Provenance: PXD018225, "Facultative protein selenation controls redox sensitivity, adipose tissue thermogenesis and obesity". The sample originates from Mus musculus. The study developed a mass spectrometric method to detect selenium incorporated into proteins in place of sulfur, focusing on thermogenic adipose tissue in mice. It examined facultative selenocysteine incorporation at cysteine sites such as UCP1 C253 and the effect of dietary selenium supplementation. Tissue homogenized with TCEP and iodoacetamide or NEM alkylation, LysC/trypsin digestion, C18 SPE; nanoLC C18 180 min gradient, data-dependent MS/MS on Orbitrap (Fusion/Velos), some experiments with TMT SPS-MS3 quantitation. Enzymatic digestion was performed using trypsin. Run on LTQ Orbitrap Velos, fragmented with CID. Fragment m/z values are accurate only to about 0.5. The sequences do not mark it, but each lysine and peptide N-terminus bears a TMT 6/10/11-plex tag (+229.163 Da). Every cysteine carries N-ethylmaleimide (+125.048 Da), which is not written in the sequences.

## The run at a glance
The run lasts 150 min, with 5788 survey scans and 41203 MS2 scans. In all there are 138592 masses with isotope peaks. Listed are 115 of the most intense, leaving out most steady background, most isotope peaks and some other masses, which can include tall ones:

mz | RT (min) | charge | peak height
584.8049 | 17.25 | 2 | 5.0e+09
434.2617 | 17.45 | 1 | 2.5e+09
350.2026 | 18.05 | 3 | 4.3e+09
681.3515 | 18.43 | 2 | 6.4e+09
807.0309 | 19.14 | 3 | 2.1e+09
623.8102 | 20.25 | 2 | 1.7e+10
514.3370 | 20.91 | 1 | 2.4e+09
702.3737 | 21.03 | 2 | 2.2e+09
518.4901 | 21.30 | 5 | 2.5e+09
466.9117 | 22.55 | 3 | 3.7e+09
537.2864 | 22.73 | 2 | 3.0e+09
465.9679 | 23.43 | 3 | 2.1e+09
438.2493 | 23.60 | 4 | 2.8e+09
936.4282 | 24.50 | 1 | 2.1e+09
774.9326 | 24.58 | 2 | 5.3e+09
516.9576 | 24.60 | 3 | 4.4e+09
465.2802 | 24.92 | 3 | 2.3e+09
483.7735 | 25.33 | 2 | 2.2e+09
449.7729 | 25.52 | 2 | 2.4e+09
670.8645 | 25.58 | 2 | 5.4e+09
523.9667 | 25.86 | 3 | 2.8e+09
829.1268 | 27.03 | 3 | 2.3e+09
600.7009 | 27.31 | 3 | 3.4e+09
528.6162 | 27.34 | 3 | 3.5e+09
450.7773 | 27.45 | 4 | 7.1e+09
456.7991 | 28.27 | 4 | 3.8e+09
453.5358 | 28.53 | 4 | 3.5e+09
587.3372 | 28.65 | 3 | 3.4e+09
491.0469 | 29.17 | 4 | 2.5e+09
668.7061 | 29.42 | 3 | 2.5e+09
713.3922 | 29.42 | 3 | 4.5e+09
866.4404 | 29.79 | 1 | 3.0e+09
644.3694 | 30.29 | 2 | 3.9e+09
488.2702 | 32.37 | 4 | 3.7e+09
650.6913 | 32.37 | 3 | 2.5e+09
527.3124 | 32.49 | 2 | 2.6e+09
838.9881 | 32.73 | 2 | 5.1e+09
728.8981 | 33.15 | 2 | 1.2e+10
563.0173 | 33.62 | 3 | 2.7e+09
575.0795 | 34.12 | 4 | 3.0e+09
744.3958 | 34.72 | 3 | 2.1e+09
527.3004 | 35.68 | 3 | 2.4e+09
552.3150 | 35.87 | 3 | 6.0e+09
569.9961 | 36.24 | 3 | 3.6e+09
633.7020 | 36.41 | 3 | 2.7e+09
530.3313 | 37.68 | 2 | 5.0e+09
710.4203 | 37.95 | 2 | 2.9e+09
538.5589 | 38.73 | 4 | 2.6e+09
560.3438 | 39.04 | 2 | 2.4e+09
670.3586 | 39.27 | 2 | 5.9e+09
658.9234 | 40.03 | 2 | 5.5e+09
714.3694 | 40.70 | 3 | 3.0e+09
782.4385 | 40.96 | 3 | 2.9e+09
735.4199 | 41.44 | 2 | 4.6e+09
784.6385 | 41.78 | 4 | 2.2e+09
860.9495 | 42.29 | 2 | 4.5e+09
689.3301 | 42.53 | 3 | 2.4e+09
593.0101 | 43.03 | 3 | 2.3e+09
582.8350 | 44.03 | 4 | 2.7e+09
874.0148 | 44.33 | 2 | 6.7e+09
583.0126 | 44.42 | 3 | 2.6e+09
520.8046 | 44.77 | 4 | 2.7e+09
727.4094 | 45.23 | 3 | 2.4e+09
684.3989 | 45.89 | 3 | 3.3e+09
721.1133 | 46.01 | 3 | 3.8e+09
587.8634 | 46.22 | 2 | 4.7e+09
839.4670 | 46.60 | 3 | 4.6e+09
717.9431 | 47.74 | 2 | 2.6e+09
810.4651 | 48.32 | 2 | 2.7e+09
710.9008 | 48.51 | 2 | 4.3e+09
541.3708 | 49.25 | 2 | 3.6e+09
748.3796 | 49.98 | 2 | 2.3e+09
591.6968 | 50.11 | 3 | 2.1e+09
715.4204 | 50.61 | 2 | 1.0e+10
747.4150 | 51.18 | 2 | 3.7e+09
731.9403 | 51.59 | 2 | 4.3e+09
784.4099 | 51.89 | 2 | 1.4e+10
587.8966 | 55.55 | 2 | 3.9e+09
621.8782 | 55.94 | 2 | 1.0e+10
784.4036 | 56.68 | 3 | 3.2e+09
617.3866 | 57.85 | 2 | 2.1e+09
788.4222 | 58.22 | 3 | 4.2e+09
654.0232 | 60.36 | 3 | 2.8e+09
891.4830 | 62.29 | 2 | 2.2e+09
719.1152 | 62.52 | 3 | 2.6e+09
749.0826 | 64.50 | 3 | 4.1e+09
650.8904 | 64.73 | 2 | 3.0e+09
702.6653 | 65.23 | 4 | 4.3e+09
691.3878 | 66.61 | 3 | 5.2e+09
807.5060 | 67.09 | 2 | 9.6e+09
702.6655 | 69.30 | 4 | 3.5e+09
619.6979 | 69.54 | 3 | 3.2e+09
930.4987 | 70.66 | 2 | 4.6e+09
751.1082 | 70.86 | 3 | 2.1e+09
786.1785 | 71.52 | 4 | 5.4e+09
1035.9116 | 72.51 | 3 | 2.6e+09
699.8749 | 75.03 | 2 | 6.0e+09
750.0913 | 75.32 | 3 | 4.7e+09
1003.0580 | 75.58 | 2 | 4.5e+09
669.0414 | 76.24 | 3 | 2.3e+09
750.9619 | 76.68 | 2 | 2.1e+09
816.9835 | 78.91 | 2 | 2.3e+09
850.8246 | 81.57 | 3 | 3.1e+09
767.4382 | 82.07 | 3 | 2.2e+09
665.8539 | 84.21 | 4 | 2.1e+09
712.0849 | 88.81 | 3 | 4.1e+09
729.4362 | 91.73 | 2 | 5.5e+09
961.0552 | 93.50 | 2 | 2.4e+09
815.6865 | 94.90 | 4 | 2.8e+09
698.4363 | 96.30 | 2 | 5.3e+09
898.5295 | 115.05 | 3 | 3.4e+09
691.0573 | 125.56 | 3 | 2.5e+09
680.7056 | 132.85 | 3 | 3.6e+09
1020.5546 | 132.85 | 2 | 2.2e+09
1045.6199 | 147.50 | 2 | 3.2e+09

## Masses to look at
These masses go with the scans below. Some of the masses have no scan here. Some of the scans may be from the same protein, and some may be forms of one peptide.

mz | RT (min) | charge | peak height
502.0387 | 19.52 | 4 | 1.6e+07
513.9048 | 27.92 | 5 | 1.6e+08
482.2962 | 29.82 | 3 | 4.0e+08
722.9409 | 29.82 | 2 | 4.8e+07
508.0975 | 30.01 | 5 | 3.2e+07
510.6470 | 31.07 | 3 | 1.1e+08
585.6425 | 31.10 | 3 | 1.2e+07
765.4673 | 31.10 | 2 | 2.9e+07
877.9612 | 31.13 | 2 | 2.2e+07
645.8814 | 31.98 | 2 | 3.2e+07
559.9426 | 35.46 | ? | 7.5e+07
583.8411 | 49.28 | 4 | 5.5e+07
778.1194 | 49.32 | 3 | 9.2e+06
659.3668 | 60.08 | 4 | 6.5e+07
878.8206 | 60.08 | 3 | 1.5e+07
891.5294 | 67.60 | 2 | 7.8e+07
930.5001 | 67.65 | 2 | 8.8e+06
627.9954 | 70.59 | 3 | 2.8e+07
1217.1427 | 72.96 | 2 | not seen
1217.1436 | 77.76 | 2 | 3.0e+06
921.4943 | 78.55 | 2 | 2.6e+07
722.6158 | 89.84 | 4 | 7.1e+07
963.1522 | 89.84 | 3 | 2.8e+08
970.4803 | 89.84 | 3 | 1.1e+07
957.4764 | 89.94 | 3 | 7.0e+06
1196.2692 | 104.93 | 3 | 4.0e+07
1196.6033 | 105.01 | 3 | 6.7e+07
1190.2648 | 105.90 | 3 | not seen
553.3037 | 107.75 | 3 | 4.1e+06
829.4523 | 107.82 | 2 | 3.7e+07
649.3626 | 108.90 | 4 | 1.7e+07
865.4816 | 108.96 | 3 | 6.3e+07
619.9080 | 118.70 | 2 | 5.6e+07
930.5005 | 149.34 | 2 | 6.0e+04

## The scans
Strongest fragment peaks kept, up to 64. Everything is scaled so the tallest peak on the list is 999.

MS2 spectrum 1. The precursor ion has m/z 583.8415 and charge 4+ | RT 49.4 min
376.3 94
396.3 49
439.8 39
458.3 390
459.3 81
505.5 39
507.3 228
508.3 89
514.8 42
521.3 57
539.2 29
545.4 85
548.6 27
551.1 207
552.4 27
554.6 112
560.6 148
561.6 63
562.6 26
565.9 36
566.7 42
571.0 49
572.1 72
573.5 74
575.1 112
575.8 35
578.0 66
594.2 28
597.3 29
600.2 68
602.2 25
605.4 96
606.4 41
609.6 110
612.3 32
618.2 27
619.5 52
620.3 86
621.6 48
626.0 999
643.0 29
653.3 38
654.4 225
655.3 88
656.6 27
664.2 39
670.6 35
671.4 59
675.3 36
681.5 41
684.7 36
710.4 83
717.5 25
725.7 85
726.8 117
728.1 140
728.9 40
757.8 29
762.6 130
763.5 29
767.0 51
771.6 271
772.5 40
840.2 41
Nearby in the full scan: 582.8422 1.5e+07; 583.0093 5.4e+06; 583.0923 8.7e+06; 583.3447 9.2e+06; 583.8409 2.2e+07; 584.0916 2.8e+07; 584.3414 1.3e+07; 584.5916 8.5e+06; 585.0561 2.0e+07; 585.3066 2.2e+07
Ranking:
1) IDPEKLSVNSHFMK (prob. 99%)
Peak assignments:
ion	m/z
y1	376.3
b2	458.3
b2 isotope	459.3
y2	507.3
y2 isotope	508.3
b11+++	560.6
b12+++	609.6
y12+++	626.0
y3	654.4
y3 isotope	655.3
b9++	728.1
b10-H2O++	762.6
b10++	771.6

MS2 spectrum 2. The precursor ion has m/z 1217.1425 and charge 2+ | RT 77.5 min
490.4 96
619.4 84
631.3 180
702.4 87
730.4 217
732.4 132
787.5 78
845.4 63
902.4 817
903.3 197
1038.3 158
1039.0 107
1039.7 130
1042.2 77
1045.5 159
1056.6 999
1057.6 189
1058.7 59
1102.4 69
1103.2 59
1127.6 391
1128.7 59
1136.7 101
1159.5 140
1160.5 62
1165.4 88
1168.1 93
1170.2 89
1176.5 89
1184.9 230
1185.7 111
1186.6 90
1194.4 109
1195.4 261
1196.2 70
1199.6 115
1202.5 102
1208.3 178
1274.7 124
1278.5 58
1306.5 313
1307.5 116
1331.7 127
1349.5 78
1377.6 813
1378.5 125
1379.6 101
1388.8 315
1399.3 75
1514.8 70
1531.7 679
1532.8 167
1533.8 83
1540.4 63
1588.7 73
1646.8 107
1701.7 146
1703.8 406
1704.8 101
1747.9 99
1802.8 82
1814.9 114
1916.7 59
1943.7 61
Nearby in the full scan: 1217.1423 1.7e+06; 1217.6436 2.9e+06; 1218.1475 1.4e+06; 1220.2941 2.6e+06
Ranking:
1) DATNVGDE[Methyl]GGFAPNILENK (prob. 90%)
Peak assignments:
ion	m/z
y2	490.4
y3	619.4
b4	631.3
a5	702.4
b5	730.4
y4	732.4
b6	787.5
y5	845.4
b7	902.4
b7 isotope	903.3
b8	1045.5
y7	1056.6
y7 isotope	1057.6
b9	1102.4
y8	1127.6
y8 isotope	1128.7
b10	1159.5
b10 isotope	1160.5
precursor-H2O++	1208.3
y9	1274.7
a11	1278.5
b11	1306.5
b11 isotope	1307.5
y10	1331.7
a12	1349.5
b12	1377.6
b12 isotope	1378.5
y11	1388.8
y12-NH3	1514.8
y12	1531.7
y12 isotope	1532.8
b14	1588.7
y13	1646.8
b15	1701.7
y14	1703.8
y14 isotope	1704.8
y15	1802.8
b16	1814.9
b17	1943.7

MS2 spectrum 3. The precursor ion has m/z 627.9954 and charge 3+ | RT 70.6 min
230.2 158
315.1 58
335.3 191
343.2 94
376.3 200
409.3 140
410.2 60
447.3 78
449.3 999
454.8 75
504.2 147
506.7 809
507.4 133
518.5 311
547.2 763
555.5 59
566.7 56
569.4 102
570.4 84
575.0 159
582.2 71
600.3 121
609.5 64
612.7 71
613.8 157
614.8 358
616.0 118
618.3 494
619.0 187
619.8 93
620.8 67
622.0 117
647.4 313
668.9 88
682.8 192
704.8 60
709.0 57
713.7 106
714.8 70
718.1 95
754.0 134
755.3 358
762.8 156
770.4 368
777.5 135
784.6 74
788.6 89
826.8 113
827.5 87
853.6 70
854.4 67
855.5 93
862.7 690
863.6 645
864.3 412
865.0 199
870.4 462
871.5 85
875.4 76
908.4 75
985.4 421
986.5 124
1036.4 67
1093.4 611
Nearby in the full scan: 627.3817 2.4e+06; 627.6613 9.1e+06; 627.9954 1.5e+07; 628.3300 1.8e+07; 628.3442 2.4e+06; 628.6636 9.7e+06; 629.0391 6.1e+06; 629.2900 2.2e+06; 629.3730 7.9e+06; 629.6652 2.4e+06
Ranking:
1) ILACDDLDEAAK plus a sodium ion in place of a proton (+21.982 Da), site not determined (prob. 90%)
Peak assignments:
ion	m/z
b1	343.2
y1	376.3
y2	447.3
y6++	449.3
y7++	506.7
y3	518.5
b8++	618.3
precursor-H2O+++	622.0
y4	647.4
b9++	682.8
y10-H2O++	704.8
y10++	713.7
b11++	754.0
b4	755.3
y11++	770.4
b5	870.4
b5 isotope	871.5
b6	985.4
b6 isotope	986.5

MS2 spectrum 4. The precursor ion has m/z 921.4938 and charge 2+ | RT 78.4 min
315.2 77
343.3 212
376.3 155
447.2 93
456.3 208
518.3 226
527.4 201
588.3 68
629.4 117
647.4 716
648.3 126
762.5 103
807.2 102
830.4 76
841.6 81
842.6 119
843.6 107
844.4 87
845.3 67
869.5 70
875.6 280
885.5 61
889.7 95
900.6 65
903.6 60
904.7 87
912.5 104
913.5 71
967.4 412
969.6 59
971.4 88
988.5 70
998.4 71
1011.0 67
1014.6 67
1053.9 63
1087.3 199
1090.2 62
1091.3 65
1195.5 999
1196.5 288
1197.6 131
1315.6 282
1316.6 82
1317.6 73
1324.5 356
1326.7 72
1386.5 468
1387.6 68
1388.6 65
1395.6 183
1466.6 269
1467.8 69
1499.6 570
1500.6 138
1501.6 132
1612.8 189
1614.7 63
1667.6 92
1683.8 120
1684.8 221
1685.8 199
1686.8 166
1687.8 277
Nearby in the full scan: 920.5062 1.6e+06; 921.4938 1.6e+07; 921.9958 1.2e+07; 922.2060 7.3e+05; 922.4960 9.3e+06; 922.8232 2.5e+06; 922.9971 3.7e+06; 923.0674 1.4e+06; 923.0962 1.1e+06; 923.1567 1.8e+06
Ranking:
1) ILACD[Dehydrated]DLDEAAK (prob. 45%)
2) ILACDD[Dehydrated]LDEAAK (prob. 45%)
Peak assignments for the first candidate:
ion	m/z
a1	315.2
b1	343.3
y1	376.3
y2	447.2
b2	456.3
y3	518.3
b3	527.4
y4-H2O	629.4
y4	647.4
y4 isotope	648.3
y5	762.5
y6	875.6
precursor-H2O++	912.5
b6	967.4
y8	1087.3
b8	1195.5
b8 isotope	1196.5
y9	1315.6
y9 isotope	1316.6
b9	1324.5
y10	1386.5
y10 isotope	1387.6
b10	1395.6
b11	1466.6
b11 isotope	1467.8
y11	1499.6
y11 isotope	1500.6

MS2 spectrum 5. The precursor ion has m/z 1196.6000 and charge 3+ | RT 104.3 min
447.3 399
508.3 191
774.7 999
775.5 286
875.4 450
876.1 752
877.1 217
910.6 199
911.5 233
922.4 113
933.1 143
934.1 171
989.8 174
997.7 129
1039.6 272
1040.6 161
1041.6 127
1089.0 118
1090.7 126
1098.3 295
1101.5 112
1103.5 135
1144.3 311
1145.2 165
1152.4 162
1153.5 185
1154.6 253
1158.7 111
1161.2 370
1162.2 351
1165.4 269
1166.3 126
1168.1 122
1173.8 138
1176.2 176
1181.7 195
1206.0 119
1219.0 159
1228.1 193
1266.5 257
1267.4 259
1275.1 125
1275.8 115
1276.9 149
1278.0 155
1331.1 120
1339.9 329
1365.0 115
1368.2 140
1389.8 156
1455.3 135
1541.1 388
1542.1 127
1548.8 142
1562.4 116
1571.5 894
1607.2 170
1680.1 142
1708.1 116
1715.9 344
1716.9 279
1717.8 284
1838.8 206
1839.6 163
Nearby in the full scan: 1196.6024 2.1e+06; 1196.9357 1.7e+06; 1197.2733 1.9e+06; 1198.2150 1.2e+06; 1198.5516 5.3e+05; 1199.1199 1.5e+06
Ranking:
1) YDATMVEIN[Deamidated]PMVEDSDGKVLCMDAK (prob. 90%)
Peak assignments:
ion	m/z
y2	447.3
b2	508.3
y16+++ or y9++	774.7
y11++	875.4
b6	910.6
y12++	933.1
y13++	997.7
b7	1039.6
b7 isotope	1040.6
b8 or y16-H2O++	1152.4
y16++	1161.2
y17++ or b18-H2O++	1219.0
b18++	1228.1
b9	1267.4
y18++	1275.1
b19++	1278.0
y19++	1339.9
y23++	1541.1
b23-H2O++	1562.4
b23++	1571.5
b24++	1607.2
b14	1838.8
b14 isotope	1839.6

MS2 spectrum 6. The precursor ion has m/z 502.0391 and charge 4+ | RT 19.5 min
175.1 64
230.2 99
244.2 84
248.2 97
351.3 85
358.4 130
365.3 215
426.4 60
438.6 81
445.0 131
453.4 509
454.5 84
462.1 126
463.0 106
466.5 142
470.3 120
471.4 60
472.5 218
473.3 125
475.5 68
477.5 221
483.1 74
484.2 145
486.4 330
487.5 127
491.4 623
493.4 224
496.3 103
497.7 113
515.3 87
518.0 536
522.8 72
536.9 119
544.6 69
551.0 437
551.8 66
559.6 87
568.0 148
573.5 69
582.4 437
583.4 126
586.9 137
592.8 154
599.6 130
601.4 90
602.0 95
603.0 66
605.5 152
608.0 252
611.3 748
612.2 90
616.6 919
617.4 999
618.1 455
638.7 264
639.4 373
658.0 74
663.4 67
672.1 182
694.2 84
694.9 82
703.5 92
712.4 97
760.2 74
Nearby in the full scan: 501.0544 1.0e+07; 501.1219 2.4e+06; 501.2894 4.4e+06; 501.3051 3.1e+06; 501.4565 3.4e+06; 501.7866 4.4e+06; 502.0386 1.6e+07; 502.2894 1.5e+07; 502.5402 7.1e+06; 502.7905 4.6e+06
Ranking:
1) TRLELEENQMKR (prob. 99%)
Peak assignments:
ion	m/z
y1	175.1
b2++	244.2
b4++	365.3
y8+++	426.4
y5++	453.4
b2-NH3	470.3
b6++	486.4
precursor-H2O++++	497.7
y2-NH3	515.3
y6++	518.0
b7++	551.0
y7-H2O++	573.5
y7++	582.4
b8++	608.0
b11+++	611.3
y3	663.4
b9++	672.1
y9++	703.5
b4-NH3	712.4
y10++	760.2

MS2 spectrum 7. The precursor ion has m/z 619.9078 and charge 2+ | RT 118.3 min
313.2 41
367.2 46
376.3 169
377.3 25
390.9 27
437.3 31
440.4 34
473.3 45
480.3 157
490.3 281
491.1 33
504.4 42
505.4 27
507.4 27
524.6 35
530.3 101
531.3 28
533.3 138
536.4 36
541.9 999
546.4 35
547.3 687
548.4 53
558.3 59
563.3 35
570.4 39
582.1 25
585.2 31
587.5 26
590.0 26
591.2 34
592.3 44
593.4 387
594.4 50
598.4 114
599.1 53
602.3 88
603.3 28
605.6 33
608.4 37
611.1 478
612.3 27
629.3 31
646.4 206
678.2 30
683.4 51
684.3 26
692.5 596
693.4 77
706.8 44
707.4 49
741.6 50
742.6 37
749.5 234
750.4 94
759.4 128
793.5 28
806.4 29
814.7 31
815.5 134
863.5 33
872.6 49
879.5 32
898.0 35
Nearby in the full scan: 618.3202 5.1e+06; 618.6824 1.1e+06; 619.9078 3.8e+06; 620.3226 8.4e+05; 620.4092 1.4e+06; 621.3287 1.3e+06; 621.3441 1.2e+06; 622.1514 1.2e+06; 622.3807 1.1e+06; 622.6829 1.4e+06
Ranking:
1) HILVGNK (prob. 99%)
Peak assignments:
ion	m/z
b1	367.2
y1	376.3
y1 isotope	377.3
y2-NH3	473.3
b2	480.3
y2	490.3
y2 isotope	491.1
y3-NH3	530.3
y3-NH3 isotope	531.3
y3	547.3
y3 isotope	548.4
b3	593.4
b3 isotope	594.4
precursor-H2O++	611.1
y4	646.4
b4	692.5
b4 isotope	693.4
b5	749.5
b5 isotope	750.4
y5	759.4
b6	863.5
y6	872.6

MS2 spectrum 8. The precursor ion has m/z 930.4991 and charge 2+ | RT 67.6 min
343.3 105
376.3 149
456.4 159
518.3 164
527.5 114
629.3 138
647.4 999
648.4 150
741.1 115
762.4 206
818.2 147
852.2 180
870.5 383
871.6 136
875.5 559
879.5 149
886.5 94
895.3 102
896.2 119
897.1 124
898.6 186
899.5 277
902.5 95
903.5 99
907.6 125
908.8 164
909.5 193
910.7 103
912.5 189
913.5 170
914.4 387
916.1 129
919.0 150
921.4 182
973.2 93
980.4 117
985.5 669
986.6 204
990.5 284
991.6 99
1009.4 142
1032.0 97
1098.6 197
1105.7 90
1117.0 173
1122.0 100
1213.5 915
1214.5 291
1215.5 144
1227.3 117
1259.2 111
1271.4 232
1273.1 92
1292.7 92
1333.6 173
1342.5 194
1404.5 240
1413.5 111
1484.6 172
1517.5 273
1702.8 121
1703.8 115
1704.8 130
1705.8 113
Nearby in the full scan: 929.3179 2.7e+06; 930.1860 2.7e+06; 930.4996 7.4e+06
Compared with scan 3, this peptide measures about 21.98 Da lighter. Recurring here: that scan's b1, b5, b6, y1, y3 and y4.
Ranking:
1) ILACDDLDEAAK (prob. 99%)
Peak assignments:
ion	m/z
b1	343.3
y1	376.3
b2	456.4
y3	518.3
b3	527.5
y4-H2O	629.3
y4	647.4
y4 isotope	648.4
y5	762.4
b5	870.5
b5 isotope	871.6
y6	875.5
precursor-H2O++	921.4
b6	985.5
b6 isotope	986.6
y7	990.5
y7 isotope	991.6
b7	1098.6
y8	1105.7
b8	1213.5
b8 isotope	1214.5
y9	1333.6
b9	1342.5
y10	1404.5
b10	1413.5
b11	1484.6
y11	1517.5

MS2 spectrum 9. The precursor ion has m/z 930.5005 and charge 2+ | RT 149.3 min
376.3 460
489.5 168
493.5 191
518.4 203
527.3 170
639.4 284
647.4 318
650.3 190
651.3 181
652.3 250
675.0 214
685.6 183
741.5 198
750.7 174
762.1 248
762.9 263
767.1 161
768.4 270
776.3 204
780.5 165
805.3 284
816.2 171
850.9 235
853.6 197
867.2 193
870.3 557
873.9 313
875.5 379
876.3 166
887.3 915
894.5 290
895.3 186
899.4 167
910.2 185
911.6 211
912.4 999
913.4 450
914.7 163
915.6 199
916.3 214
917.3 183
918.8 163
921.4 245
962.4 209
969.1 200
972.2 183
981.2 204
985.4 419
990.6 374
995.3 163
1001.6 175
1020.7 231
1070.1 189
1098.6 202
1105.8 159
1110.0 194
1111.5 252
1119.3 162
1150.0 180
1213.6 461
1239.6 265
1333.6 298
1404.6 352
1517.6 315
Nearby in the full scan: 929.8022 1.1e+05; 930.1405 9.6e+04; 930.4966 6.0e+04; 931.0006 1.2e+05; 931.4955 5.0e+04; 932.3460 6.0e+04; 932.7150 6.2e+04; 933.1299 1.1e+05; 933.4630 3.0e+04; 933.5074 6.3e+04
The same precursor as scan 8, but 82 min later. The peaks in common include that scan's y1, y3, y4, y6, y7, y9, y10 and y11.
Ranking:
1) ILACDDLDEAAK (prob. 99%)
Peak assignments:
ion	m/z
y1	376.3
y3	518.4
b3	527.3
y4	647.4
b5	870.3
y6	875.5
y6 isotope	876.3
precursor-H2O++	921.4
b6	985.4
y7	990.6
b7	1098.6
b8	1213.6
y9	1333.6
y10	1404.6
y11	1517.6

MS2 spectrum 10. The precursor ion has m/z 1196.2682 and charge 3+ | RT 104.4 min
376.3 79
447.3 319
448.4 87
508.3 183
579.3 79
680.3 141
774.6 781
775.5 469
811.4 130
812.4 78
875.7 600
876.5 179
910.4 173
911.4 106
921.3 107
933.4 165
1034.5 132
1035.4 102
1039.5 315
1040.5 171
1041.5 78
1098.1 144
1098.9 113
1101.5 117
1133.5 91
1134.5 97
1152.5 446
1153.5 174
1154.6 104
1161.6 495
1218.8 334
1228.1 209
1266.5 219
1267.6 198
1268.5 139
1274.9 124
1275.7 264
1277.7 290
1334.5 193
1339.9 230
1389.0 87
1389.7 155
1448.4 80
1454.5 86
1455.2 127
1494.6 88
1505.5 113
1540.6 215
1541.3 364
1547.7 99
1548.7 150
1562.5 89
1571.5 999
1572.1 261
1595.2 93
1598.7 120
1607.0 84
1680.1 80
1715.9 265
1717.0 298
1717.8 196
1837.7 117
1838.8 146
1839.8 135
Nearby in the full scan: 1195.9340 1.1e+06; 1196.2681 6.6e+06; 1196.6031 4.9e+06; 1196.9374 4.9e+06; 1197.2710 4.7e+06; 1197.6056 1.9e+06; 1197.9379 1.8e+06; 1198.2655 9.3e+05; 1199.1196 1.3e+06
Relative to scan 5, this peptide measures about 1.00 Da lighter. Shared peaks include scan 5's b2, b6, b7, b18++, y2, y11++, y12++ and y18++.
Ranking:
1) YDATMVEINPMVEDSDGKVLCMDAK (prob. 99%)
Peak assignments:
ion	m/z
y1	376.3
y2	447.3
y2 isotope	448.4
b2	508.3
b3	579.3
b4	680.3
y16+++ or y9++	774.6
b5	811.4
b5 isotope	812.4
y11++	875.7
b6	910.4
b6 isotope	911.4
y5	921.3
y12++	933.4
y6	1034.5
y6 isotope	1035.4
b7	1039.5
b7 isotope	1040.5
y7	1133.5
b8-H2O	1134.5
b8	1152.5
b8 isotope	1153.5
b18++	1228.1
b9	1266.5
b9 isotope	1267.6
y18++	1274.9
y20++	1389.0
y21++	1454.5
b11	1494.6
y23++	1540.6
y9	1547.7

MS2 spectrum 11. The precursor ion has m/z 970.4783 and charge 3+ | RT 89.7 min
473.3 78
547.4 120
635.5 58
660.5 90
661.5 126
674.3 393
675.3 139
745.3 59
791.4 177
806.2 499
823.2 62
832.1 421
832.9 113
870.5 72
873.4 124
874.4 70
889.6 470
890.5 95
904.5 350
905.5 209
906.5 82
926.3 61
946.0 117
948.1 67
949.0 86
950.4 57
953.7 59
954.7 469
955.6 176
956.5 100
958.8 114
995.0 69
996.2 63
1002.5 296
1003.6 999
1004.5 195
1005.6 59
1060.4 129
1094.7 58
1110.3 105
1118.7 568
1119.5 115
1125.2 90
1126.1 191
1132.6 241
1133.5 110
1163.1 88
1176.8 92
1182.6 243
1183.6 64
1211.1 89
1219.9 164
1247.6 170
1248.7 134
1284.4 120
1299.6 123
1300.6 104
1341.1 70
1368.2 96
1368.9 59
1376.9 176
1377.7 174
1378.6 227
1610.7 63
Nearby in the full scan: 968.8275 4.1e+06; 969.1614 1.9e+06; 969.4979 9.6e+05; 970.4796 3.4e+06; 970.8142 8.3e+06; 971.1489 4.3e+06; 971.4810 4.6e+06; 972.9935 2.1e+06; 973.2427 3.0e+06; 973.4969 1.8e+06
Ranking:
1) IESDAQEPAEPEDDLDIMLGNK + a sodium ion in place of a proton (+21.982 Da) (site open) (prob. 90%)
Peak assignments:
ion	m/z
y2-NH3	473.3
y3	547.4
y4	660.5
b4	674.3
b4 isotope	675.3
b5	745.3
y5	791.4
y12++	806.2
b13++	832.1
y13++	870.5
b6	873.4
b6 isotope	874.4
b14++	889.6
y6	904.5
y6 isotope	905.5
y15++	954.7
b7	1002.5
b16++	1003.6
b17++	1060.4
y18++	1118.7
y8	1132.6
y8 isotope	1133.5
y20++	1219.9
y9	1247.6
y9 isotope	1248.7
y21++	1284.4
b10	1299.6
b10 isotope	1300.6
b11-H2O	1378.6
y12	1610.7

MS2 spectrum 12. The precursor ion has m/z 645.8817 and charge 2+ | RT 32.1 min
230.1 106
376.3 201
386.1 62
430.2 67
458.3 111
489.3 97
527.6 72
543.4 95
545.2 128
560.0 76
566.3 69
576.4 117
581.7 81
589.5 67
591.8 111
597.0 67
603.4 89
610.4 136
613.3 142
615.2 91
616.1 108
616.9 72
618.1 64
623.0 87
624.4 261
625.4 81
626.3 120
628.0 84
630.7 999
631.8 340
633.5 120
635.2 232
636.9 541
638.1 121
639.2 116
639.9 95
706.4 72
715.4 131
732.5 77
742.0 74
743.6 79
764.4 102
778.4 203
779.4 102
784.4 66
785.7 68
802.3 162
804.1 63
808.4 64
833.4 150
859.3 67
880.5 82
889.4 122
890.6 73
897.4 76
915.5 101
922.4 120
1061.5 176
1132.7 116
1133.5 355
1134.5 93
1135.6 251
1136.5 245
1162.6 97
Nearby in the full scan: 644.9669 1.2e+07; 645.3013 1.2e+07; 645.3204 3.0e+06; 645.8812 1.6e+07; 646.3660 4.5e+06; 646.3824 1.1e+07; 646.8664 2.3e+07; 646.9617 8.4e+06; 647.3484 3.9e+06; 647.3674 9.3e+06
Ranking:
1) CSVASIK (prob. 95%)
Peak assignments:
ion	m/z
y1	376.3
a1	430.2
b1	458.3
y2	489.3
b2	545.2
y3	576.4
b3-H2O	626.3
precursor-H2O++	636.9
b4	715.4
b5-H2O	784.4
b5	802.3
y6	833.4
b6-H2O	897.4
b6	915.5

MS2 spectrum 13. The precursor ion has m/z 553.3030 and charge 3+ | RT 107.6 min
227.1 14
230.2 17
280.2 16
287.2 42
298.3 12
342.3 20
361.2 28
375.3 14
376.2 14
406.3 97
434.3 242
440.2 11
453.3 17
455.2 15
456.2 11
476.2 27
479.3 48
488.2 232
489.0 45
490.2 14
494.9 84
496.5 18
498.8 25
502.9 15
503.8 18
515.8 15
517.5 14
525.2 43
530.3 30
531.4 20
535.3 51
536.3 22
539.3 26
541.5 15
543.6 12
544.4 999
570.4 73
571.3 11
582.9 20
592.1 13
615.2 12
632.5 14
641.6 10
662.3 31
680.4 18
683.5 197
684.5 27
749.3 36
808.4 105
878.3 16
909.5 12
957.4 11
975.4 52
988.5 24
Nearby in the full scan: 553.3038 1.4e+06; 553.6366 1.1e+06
Ranking:
1) ILNLPESWDWR (prob. 99%)
Peak assignments:
ion	m/z
y2	361.2
y3	476.2
y7-H2O++	479.3
y7++	488.2
b7++	498.8
y8++	544.4
b3	570.4
b3 isotope	571.3
y4	662.3
b4	683.5
b4 isotope	684.5
y5	749.3
y7	975.4

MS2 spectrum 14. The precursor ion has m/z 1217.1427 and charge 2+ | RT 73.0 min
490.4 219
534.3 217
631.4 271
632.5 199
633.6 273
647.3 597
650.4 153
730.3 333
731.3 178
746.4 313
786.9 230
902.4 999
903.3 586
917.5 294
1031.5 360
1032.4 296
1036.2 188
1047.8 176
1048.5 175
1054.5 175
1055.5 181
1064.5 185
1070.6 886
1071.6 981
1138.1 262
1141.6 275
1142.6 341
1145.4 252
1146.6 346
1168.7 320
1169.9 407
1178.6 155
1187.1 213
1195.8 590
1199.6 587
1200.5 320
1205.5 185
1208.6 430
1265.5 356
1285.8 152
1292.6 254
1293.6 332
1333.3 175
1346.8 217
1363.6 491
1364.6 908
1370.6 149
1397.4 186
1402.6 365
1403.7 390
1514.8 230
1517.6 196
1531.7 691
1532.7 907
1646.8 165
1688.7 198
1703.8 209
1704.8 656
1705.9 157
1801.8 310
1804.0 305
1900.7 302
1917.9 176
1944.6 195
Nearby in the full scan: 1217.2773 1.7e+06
Same precursor as scan 2, but 5 min earlier. A modification may sit on another residue here, which would move the fragments between the two sites. Shared peaks include scan 2's b4, b5, b7, y2, y12, y13 and y14.
Ranking:
1) DATNVGDEGGFAPNILE[Methyl]NK (prob. 90%)
Peak assignments:
ion	m/z
y2	490.4
b4	631.4
b5	730.3
b5 isotope	731.3
y4	746.4
b7	902.4
b7 isotope	903.3
b8	1031.5
b8 isotope	1032.4
y18-H2O++	1036.2
y7	1070.6
y8	1141.6
b10	1145.4
b11	1292.6
b12	1363.6
y11	1402.6
y11 isotope	1403.7
y12-NH3	1514.8
y12	1531.7
y13	1646.8
y14	1703.8

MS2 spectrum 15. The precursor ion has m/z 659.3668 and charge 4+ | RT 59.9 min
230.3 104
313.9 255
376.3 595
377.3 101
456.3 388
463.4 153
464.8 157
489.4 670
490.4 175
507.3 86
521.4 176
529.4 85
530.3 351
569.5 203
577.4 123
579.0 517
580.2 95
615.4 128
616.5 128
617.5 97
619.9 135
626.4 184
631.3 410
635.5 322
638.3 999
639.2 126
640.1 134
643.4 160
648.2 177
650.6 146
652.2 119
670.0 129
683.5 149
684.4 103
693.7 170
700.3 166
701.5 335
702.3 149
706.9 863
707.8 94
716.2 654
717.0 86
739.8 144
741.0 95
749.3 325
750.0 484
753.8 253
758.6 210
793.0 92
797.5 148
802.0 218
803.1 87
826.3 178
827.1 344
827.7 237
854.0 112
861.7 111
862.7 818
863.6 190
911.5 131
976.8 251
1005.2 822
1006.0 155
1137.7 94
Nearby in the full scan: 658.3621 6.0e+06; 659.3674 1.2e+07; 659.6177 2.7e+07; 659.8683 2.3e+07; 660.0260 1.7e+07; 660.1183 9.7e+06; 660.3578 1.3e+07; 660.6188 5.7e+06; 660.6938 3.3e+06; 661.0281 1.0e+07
Ranking:
1) IKNNIDICPECGHLK (prob. 99%)
Peak assignments:
ion	m/z
y3++	313.9
y1	376.3
y1 isotope	377.3
y5++ or y8+++	456.3
b4++	464.8
y2	489.4
y2 isotope	490.4
y7++	569.5
b6++	579.0
y3	626.4
b7++	635.5
y4 or y8++	683.5
b2	700.3
b13+++	716.2
y9++	739.8
b8++	749.3
y10++ or b3-NH3	797.5
b10++	862.7
y5	911.5
b11++	976.8
b12++	1005.2
y7	1137.7

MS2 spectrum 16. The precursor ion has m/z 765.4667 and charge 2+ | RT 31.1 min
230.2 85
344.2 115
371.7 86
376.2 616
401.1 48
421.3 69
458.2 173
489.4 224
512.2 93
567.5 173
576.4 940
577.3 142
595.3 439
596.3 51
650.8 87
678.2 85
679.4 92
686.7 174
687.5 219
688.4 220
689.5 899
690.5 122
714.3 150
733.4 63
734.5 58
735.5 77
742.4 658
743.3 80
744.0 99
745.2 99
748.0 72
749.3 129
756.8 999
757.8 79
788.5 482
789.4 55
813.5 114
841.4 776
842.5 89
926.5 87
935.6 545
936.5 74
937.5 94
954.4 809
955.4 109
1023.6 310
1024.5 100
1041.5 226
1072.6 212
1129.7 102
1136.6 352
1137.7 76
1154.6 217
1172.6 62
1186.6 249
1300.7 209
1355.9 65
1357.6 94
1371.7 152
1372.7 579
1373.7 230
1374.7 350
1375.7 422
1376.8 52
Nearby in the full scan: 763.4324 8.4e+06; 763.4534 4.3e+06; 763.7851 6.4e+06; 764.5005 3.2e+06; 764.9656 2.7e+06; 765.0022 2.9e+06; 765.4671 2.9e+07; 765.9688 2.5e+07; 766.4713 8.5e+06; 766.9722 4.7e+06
Ranking:
1) NGGHFVISIK (prob. 99%)
Peak assignments:
ion	m/z
b1	344.2
b5++	371.7
y1	376.2
b2	401.1
b6++	421.3
b3	458.2
y2	489.4
y3	576.4
b4	595.3
b4 isotope	596.3
y4	689.5
y4 isotope	690.5
a5	714.3
b5	742.4
b5 isotope	743.3
precursor-H2O++	756.8
y5	788.5
y5 isotope	789.4
a6	813.5
b6	841.4
b6 isotope	842.5
a7	926.5
y6	935.6
b7-NH3	937.5
b7	954.4
b7 isotope	955.4
b8-H2O	1023.6
b8	1041.5
y7	1072.6
y8	1129.7
b9-H2O	1136.6
b9	1154.6
y9	1186.6

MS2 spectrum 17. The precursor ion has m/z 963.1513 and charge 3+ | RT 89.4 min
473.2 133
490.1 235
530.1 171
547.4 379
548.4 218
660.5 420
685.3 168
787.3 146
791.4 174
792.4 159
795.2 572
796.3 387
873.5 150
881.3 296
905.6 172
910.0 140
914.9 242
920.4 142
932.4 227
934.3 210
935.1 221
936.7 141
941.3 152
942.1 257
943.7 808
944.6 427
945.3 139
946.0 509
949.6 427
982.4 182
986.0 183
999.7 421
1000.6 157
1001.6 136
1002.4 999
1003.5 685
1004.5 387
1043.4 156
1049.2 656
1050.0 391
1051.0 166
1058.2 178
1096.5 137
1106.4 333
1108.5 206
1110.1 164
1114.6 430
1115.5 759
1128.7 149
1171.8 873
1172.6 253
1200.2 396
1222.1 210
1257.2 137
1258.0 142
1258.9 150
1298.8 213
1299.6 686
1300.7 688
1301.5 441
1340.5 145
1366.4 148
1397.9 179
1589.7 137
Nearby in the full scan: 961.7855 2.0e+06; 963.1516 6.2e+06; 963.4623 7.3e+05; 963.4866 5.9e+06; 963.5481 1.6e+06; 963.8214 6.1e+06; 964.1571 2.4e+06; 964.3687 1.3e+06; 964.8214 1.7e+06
Relative to scan 11, this peptide measures about 21.98 Da lighter. Recurring here: scan 11's b6, b7, b10, y3, y4 and y5. Shifted by that mass, divided by the ion's charge: scan 11's b17++ to 1049.2, y12++ to 795.2, y15++ to 943.7.
Ranking:
1) IESDAQEPAEPEDDLDIMLGNK (prob. 90%)
Peak assignments:
ion	m/z
y2-NH3	473.2
y3	547.4
y4	660.5
y5	791.4
y12++	795.2
b6	873.5
y15++	943.7
b7	1002.4
b7 isotope	1003.5
b17++	1049.2
b18++	1114.6
b10	1299.6
b10 isotope	1300.7

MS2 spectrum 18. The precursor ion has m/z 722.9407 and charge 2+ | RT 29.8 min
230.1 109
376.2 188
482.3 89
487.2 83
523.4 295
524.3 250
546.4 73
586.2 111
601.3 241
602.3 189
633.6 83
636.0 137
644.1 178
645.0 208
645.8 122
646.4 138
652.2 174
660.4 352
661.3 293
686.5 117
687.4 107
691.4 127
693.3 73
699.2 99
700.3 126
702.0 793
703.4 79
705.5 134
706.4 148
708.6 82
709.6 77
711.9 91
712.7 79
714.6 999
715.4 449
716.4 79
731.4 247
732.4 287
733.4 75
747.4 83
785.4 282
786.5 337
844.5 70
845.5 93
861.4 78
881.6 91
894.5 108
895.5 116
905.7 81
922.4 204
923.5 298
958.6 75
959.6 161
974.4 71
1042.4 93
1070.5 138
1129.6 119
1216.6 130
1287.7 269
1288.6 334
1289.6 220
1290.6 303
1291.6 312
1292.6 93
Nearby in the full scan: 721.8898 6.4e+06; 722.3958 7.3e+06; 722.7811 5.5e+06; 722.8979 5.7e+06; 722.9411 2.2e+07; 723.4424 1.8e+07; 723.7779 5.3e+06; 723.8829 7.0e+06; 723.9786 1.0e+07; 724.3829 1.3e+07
Ranking:
1) SGLNIAHFK (prob. 99%)
Peak assignments:
ion	m/z
y1	376.2
b3	487.2
y2	523.4
b4	601.3
y3	660.4
y4	731.4
b6	785.4
y5	844.5
a7	894.5
b7	922.4
y6	958.6

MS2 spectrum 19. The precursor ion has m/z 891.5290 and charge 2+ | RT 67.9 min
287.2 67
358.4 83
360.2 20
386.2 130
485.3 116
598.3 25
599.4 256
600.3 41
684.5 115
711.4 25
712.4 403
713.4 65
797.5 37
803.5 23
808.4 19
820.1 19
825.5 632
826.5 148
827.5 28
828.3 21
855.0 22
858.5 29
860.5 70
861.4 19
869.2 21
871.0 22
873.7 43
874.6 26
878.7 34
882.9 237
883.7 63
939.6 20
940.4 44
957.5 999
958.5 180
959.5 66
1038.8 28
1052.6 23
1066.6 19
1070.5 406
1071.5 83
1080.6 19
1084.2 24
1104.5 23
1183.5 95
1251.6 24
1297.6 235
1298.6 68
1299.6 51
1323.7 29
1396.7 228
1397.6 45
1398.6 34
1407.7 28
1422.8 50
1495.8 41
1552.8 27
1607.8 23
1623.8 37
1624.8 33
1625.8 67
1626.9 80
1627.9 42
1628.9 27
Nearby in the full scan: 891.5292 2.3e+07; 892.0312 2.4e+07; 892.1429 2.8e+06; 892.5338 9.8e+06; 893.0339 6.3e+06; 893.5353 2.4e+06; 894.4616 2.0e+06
Ranking:
1) GVVNILPGSGSLVGQR (prob. 99%)
Peak assignments:
ion	m/z
b1	287.2
a2	358.4
y3	360.2
b2	386.2
b3	485.3
b4	599.4
b4 isotope	600.3
a5	684.5
b5	712.4
b5 isotope	713.4
a6	797.5
b6-NH3	808.4
b6	825.5
b6 isotope	826.5
y9	860.5
y9 isotope	861.4
y10-H2O	939.6
y10-NH3	940.4
y10	957.5
y10 isotope	958.5
y11-H2O	1052.6
b9	1066.6
y11	1070.5
y11 isotope	1071.5
y12	1183.5
y13	1297.6
y13 isotope	1298.6
b12	1323.7
y14	1396.7
y14 isotope	1397.6
b13	1422.8
y15	1495.8
b15	1607.8

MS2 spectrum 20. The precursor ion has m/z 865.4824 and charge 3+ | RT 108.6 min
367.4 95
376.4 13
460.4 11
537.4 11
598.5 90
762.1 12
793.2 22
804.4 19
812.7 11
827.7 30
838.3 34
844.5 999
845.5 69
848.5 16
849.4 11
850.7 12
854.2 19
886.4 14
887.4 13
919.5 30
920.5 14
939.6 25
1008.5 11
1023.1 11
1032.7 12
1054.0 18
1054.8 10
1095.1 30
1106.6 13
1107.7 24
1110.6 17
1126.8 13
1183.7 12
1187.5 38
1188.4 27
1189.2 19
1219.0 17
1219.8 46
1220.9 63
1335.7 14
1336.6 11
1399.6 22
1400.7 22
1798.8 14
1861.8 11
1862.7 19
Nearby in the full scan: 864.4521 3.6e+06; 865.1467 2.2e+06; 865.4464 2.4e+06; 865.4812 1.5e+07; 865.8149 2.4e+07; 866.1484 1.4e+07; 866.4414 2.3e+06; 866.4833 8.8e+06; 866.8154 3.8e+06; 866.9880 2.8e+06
Ranking:
1) LM[Oxidation]CPQEIVDYIADKK (prob. 90%)
Peak assignments:
ion	m/z
y2++	367.4
y6++	598.5
b11++	838.3
y4	919.5
y4 isotope	920.5
b9	1399.6
b9 isotope	1400.7

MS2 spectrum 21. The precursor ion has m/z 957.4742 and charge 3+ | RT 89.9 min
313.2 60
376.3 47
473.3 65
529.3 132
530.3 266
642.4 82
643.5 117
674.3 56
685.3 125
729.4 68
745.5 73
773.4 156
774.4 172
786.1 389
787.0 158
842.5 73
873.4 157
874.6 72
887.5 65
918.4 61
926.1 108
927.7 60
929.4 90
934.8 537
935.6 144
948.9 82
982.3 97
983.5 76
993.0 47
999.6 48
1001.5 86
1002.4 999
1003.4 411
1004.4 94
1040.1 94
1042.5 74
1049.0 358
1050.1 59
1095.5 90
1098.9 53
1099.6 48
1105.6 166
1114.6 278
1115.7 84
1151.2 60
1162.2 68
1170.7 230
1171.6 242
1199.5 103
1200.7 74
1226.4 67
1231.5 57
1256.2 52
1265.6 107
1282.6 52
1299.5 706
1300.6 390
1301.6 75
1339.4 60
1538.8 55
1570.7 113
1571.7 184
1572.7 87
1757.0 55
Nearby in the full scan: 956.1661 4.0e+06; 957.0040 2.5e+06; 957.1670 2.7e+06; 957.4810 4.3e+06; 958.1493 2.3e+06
Relative to scan 17, this peptide measures about 17.03 Da lighter. The peaks in common include that scan's b6, b10, b17++ and b18++. Shifted by that mass: scan 17's y3 to 530.3, y4 to 643.5, y5 to 774.4.
Ranking:
1) IESDAQEPAEPEDDLDIMLGN[Ammonia-loss]K (prob. 75%)
Peak assignments:
ion	m/z
y1	376.3
y2	473.3
y3	530.3
y4	643.5
b4	674.3
b5	745.5
y5	774.4
y12++	786.1
b6	873.4
b6 isotope	874.6
y6	887.5
b15-H2O++ or y15-H2O++	926.1
b15++ or y15++	934.8
y16++	999.6
y7 or b7	1002.4
b17-H2O++	1040.1
b17++	1049.0
y18++	1098.9
b8	1099.6
b18-H2O++	1105.6
b18++	1114.6
b19-H2O++	1162.2
b9	1170.7
b20++	1199.5
b10-NH3	1282.6
b10	1299.5
b10 isotope	1300.6
y12	1571.7
y12 isotope	1572.7

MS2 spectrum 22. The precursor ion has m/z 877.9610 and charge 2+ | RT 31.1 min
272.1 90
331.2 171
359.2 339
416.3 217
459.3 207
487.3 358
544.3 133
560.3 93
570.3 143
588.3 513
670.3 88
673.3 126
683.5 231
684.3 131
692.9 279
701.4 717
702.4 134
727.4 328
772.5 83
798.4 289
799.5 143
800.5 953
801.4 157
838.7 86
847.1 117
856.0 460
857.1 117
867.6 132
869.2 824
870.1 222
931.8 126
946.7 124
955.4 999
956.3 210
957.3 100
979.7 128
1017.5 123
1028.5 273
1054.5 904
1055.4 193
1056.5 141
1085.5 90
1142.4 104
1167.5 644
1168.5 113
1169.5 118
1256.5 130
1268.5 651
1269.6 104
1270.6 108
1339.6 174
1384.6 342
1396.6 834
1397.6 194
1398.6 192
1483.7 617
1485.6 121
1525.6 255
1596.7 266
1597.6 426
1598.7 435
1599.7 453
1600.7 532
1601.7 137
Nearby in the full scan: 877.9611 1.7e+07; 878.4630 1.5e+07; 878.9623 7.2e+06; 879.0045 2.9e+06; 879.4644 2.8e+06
Ranking:
1) EGATLVCGGNQVPR (prob. 99%)
Peak assignments:
ion	m/z
y2	272.1
a1	331.2
b1	359.2
b2	416.3
a3	459.3
b3	487.3
a4	560.3
b4-H2O	570.3
b4	588.3
y6	670.3
a5	673.3
b5-H2O	683.5
b5-H2O isotope	684.3
b5	701.4
b5 isotope	702.4
y7	727.4
a6	772.5
b6	800.5
b6 isotope	801.4
precursor-H2O++	869.2
y8	955.4
y8 isotope	956.3
b7	1028.5
y9	1054.5
y9 isotope	1055.4
b8	1085.5
b9	1142.4
y10	1167.5
y10 isotope	1168.5
b10	1256.5
y11	1268.5
y11 isotope	1269.6
y12	1339.6
b11	1384.6
y13	1396.6
y13 isotope	1397.6
b12	1483.7

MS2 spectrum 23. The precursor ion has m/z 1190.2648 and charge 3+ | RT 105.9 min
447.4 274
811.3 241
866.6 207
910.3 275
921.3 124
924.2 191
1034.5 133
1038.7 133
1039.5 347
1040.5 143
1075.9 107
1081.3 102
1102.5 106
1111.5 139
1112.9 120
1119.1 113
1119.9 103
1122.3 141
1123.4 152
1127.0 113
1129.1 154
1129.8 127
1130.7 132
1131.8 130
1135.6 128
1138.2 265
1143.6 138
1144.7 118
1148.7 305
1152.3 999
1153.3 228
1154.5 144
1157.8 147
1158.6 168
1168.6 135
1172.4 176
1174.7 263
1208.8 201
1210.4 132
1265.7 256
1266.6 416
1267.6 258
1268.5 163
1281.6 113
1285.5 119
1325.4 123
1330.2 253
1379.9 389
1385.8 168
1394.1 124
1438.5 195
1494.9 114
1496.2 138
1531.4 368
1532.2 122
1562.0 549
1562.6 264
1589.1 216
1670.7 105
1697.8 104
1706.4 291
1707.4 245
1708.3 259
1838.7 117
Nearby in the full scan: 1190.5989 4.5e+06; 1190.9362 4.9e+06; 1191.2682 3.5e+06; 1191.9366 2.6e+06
Against scan 10, this peptide measures about 18.01 Da lighter. The peaks in common include that scan's b5, b6, b7, b9, y2, y5 and y6. Shifted by that mass, divided by the ion's charge: scan 10's y11++ to 866.6, y12++ to 924.2, y18++ to 1265.7, y20++ to 1379.9, y23++ to 1531.4.
Ranking:
1) YDATMVEINPMVEDSD[Dehydrated]GKVLCMDAK (prob. 50%)
2) YDATMVEINPMVEDS[Dehydrated]DGKVLCMDAK (prob. 30%)
3) YDATMVEINPMVED[Dehydrated]SDGKVLCMDAK (prob. 5%)
Peak assignments for the first candidate:
ion	m/z
y2	447.4
b5	811.3
y11++	866.6
b6	910.3
y5	921.3
y12++	924.2
y6	1034.5
b7	1039.5
b7 isotope	1040.5
y16++ or b8	1152.3
y18++	1265.7
b9	1266.6
b9 isotope	1267.6
y19++	1330.2
y20++	1379.9
y23++	1531.4
b23++	1562.0

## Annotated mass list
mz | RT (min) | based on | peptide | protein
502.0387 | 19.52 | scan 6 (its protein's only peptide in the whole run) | TRLELEENQMKR | Abcf2 (rests on one peptide)
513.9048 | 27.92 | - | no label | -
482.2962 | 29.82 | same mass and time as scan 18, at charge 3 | SGLNIAHFK | Cyp51a1
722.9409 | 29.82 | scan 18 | SGLNIAHFK | Cyp51a1
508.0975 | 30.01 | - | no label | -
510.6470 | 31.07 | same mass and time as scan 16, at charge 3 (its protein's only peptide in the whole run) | NGGHFVISIK | Fbl (rests on one peptide)
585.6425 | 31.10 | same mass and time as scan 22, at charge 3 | EGATLVCGGNQVPR | Aldh1l1
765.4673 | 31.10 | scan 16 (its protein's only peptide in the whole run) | NGGHFVISIK | Fbl (rests on one peptide)
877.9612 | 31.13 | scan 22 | EGATLVCGGNQVPR | Aldh1l1
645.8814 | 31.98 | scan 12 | CSVASIK | Eif2s2
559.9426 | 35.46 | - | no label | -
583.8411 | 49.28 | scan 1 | IDPEKLSVNSHFMK | Ndufab1
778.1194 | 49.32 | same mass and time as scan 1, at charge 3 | IDPEKLSVNSHFMK | Ndufab1
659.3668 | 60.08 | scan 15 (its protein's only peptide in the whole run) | IKNNIDICPECGHLK | Mrpl32 (rests on one peptide)
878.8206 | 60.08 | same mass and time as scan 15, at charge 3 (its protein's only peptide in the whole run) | IKNNIDICPECGHLK | Mrpl32 (rests on one peptide)
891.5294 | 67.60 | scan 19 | GVVNILPGSGSLVGQR | Aldh1l1
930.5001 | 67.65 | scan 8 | ILACDDLDEAAK | Sucla2
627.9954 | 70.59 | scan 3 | ILACDDLDEAAK + a sodium ion in place of a proton (+21.982 Da) (site open) | Sucla2
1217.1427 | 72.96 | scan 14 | DATNVGDEGGFAPNILE[Methyl]NK | Eno1
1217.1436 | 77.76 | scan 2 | DATNVGDE[Methyl]GGFAPNILENK | Eno1
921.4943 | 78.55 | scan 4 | ILACD[Dehydrated]DLDEAAK (site uncertain) | Sucla2
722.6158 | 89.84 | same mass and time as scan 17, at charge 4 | IESDAQEPAEPEDDLDIMLGNK | Eif2s2
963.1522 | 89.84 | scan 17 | IESDAQEPAEPEDDLDIMLGNK | Eif2s2
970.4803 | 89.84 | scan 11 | IESDAQEPAEPEDDLDIMLGNK with a sodium ion in place of a proton (+21.982 Da); the site is not settled | Eif2s2
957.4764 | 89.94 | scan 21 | IESDAQEPAEPEDDLDIMLGN[Ammonia-loss]K (uncertain) | Eif2s2, if the peptide is right
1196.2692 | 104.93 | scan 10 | YDATMVEINPMVEDSDGKVLCMDAK | Sucla2
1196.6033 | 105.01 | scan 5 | YDATMVEIN[Deamidated]PMVEDSDGKVLCMDAK | Sucla2
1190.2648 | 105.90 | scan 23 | YDATMVEINPMVEDSD[Dehydrated]GKVLCMDAK (site uncertain) | Sucla2
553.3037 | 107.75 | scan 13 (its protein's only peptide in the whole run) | ILNLPESWDWR | Ctsc (rests on one peptide)
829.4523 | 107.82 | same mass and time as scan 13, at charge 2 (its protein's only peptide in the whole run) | ILNLPESWDWR | Ctsc (rests on one peptide)
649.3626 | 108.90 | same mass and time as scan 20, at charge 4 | LM[Oxidation]CPQEIVDYIADKK | Ndufab1
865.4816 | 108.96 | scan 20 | LM[Oxidation]CPQEIVDYIADKK | Ndufab1
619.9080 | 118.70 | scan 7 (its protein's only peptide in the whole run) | HILVGNK | Osbpl1a (or a close relative) (rests on one peptide)
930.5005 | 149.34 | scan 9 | ILACDDLDEAAK | Sucla2

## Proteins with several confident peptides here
- Scans 1 and 20: 2 peptides of Acyl carrier protein, mitochondrial (Ndufab1, Q9CR21). These scans cover residues 93-106 and 138-152 of its 156 residues.
- Scans 3, 4, 5, 8, 9, 10 and 23: 2 peptides of Succinate--CoA ligase [ADP-forming] subunit beta, mitochondrial (Sucla2, Q9Z2I9). These scans cover residues 250-274 and 427-438 of its 463 residues.
- Scans 11, 12 and 17: 2 peptides of Eukaryotic translation initiation factor 2 subunit 2 (Eif2s2, Q99L45). These scans cover residues 103-124 and 307-313 of its 331 residues. Scan 21 may belong here too.
- Scans 19 and 22: 2 peptides of Cytosolic 10-formyltetrahydrofolate dehydrogenase (Aldh1l1, Q8R0Y6). These scans cover residues 621-636 and 768-781 of its 902 residues.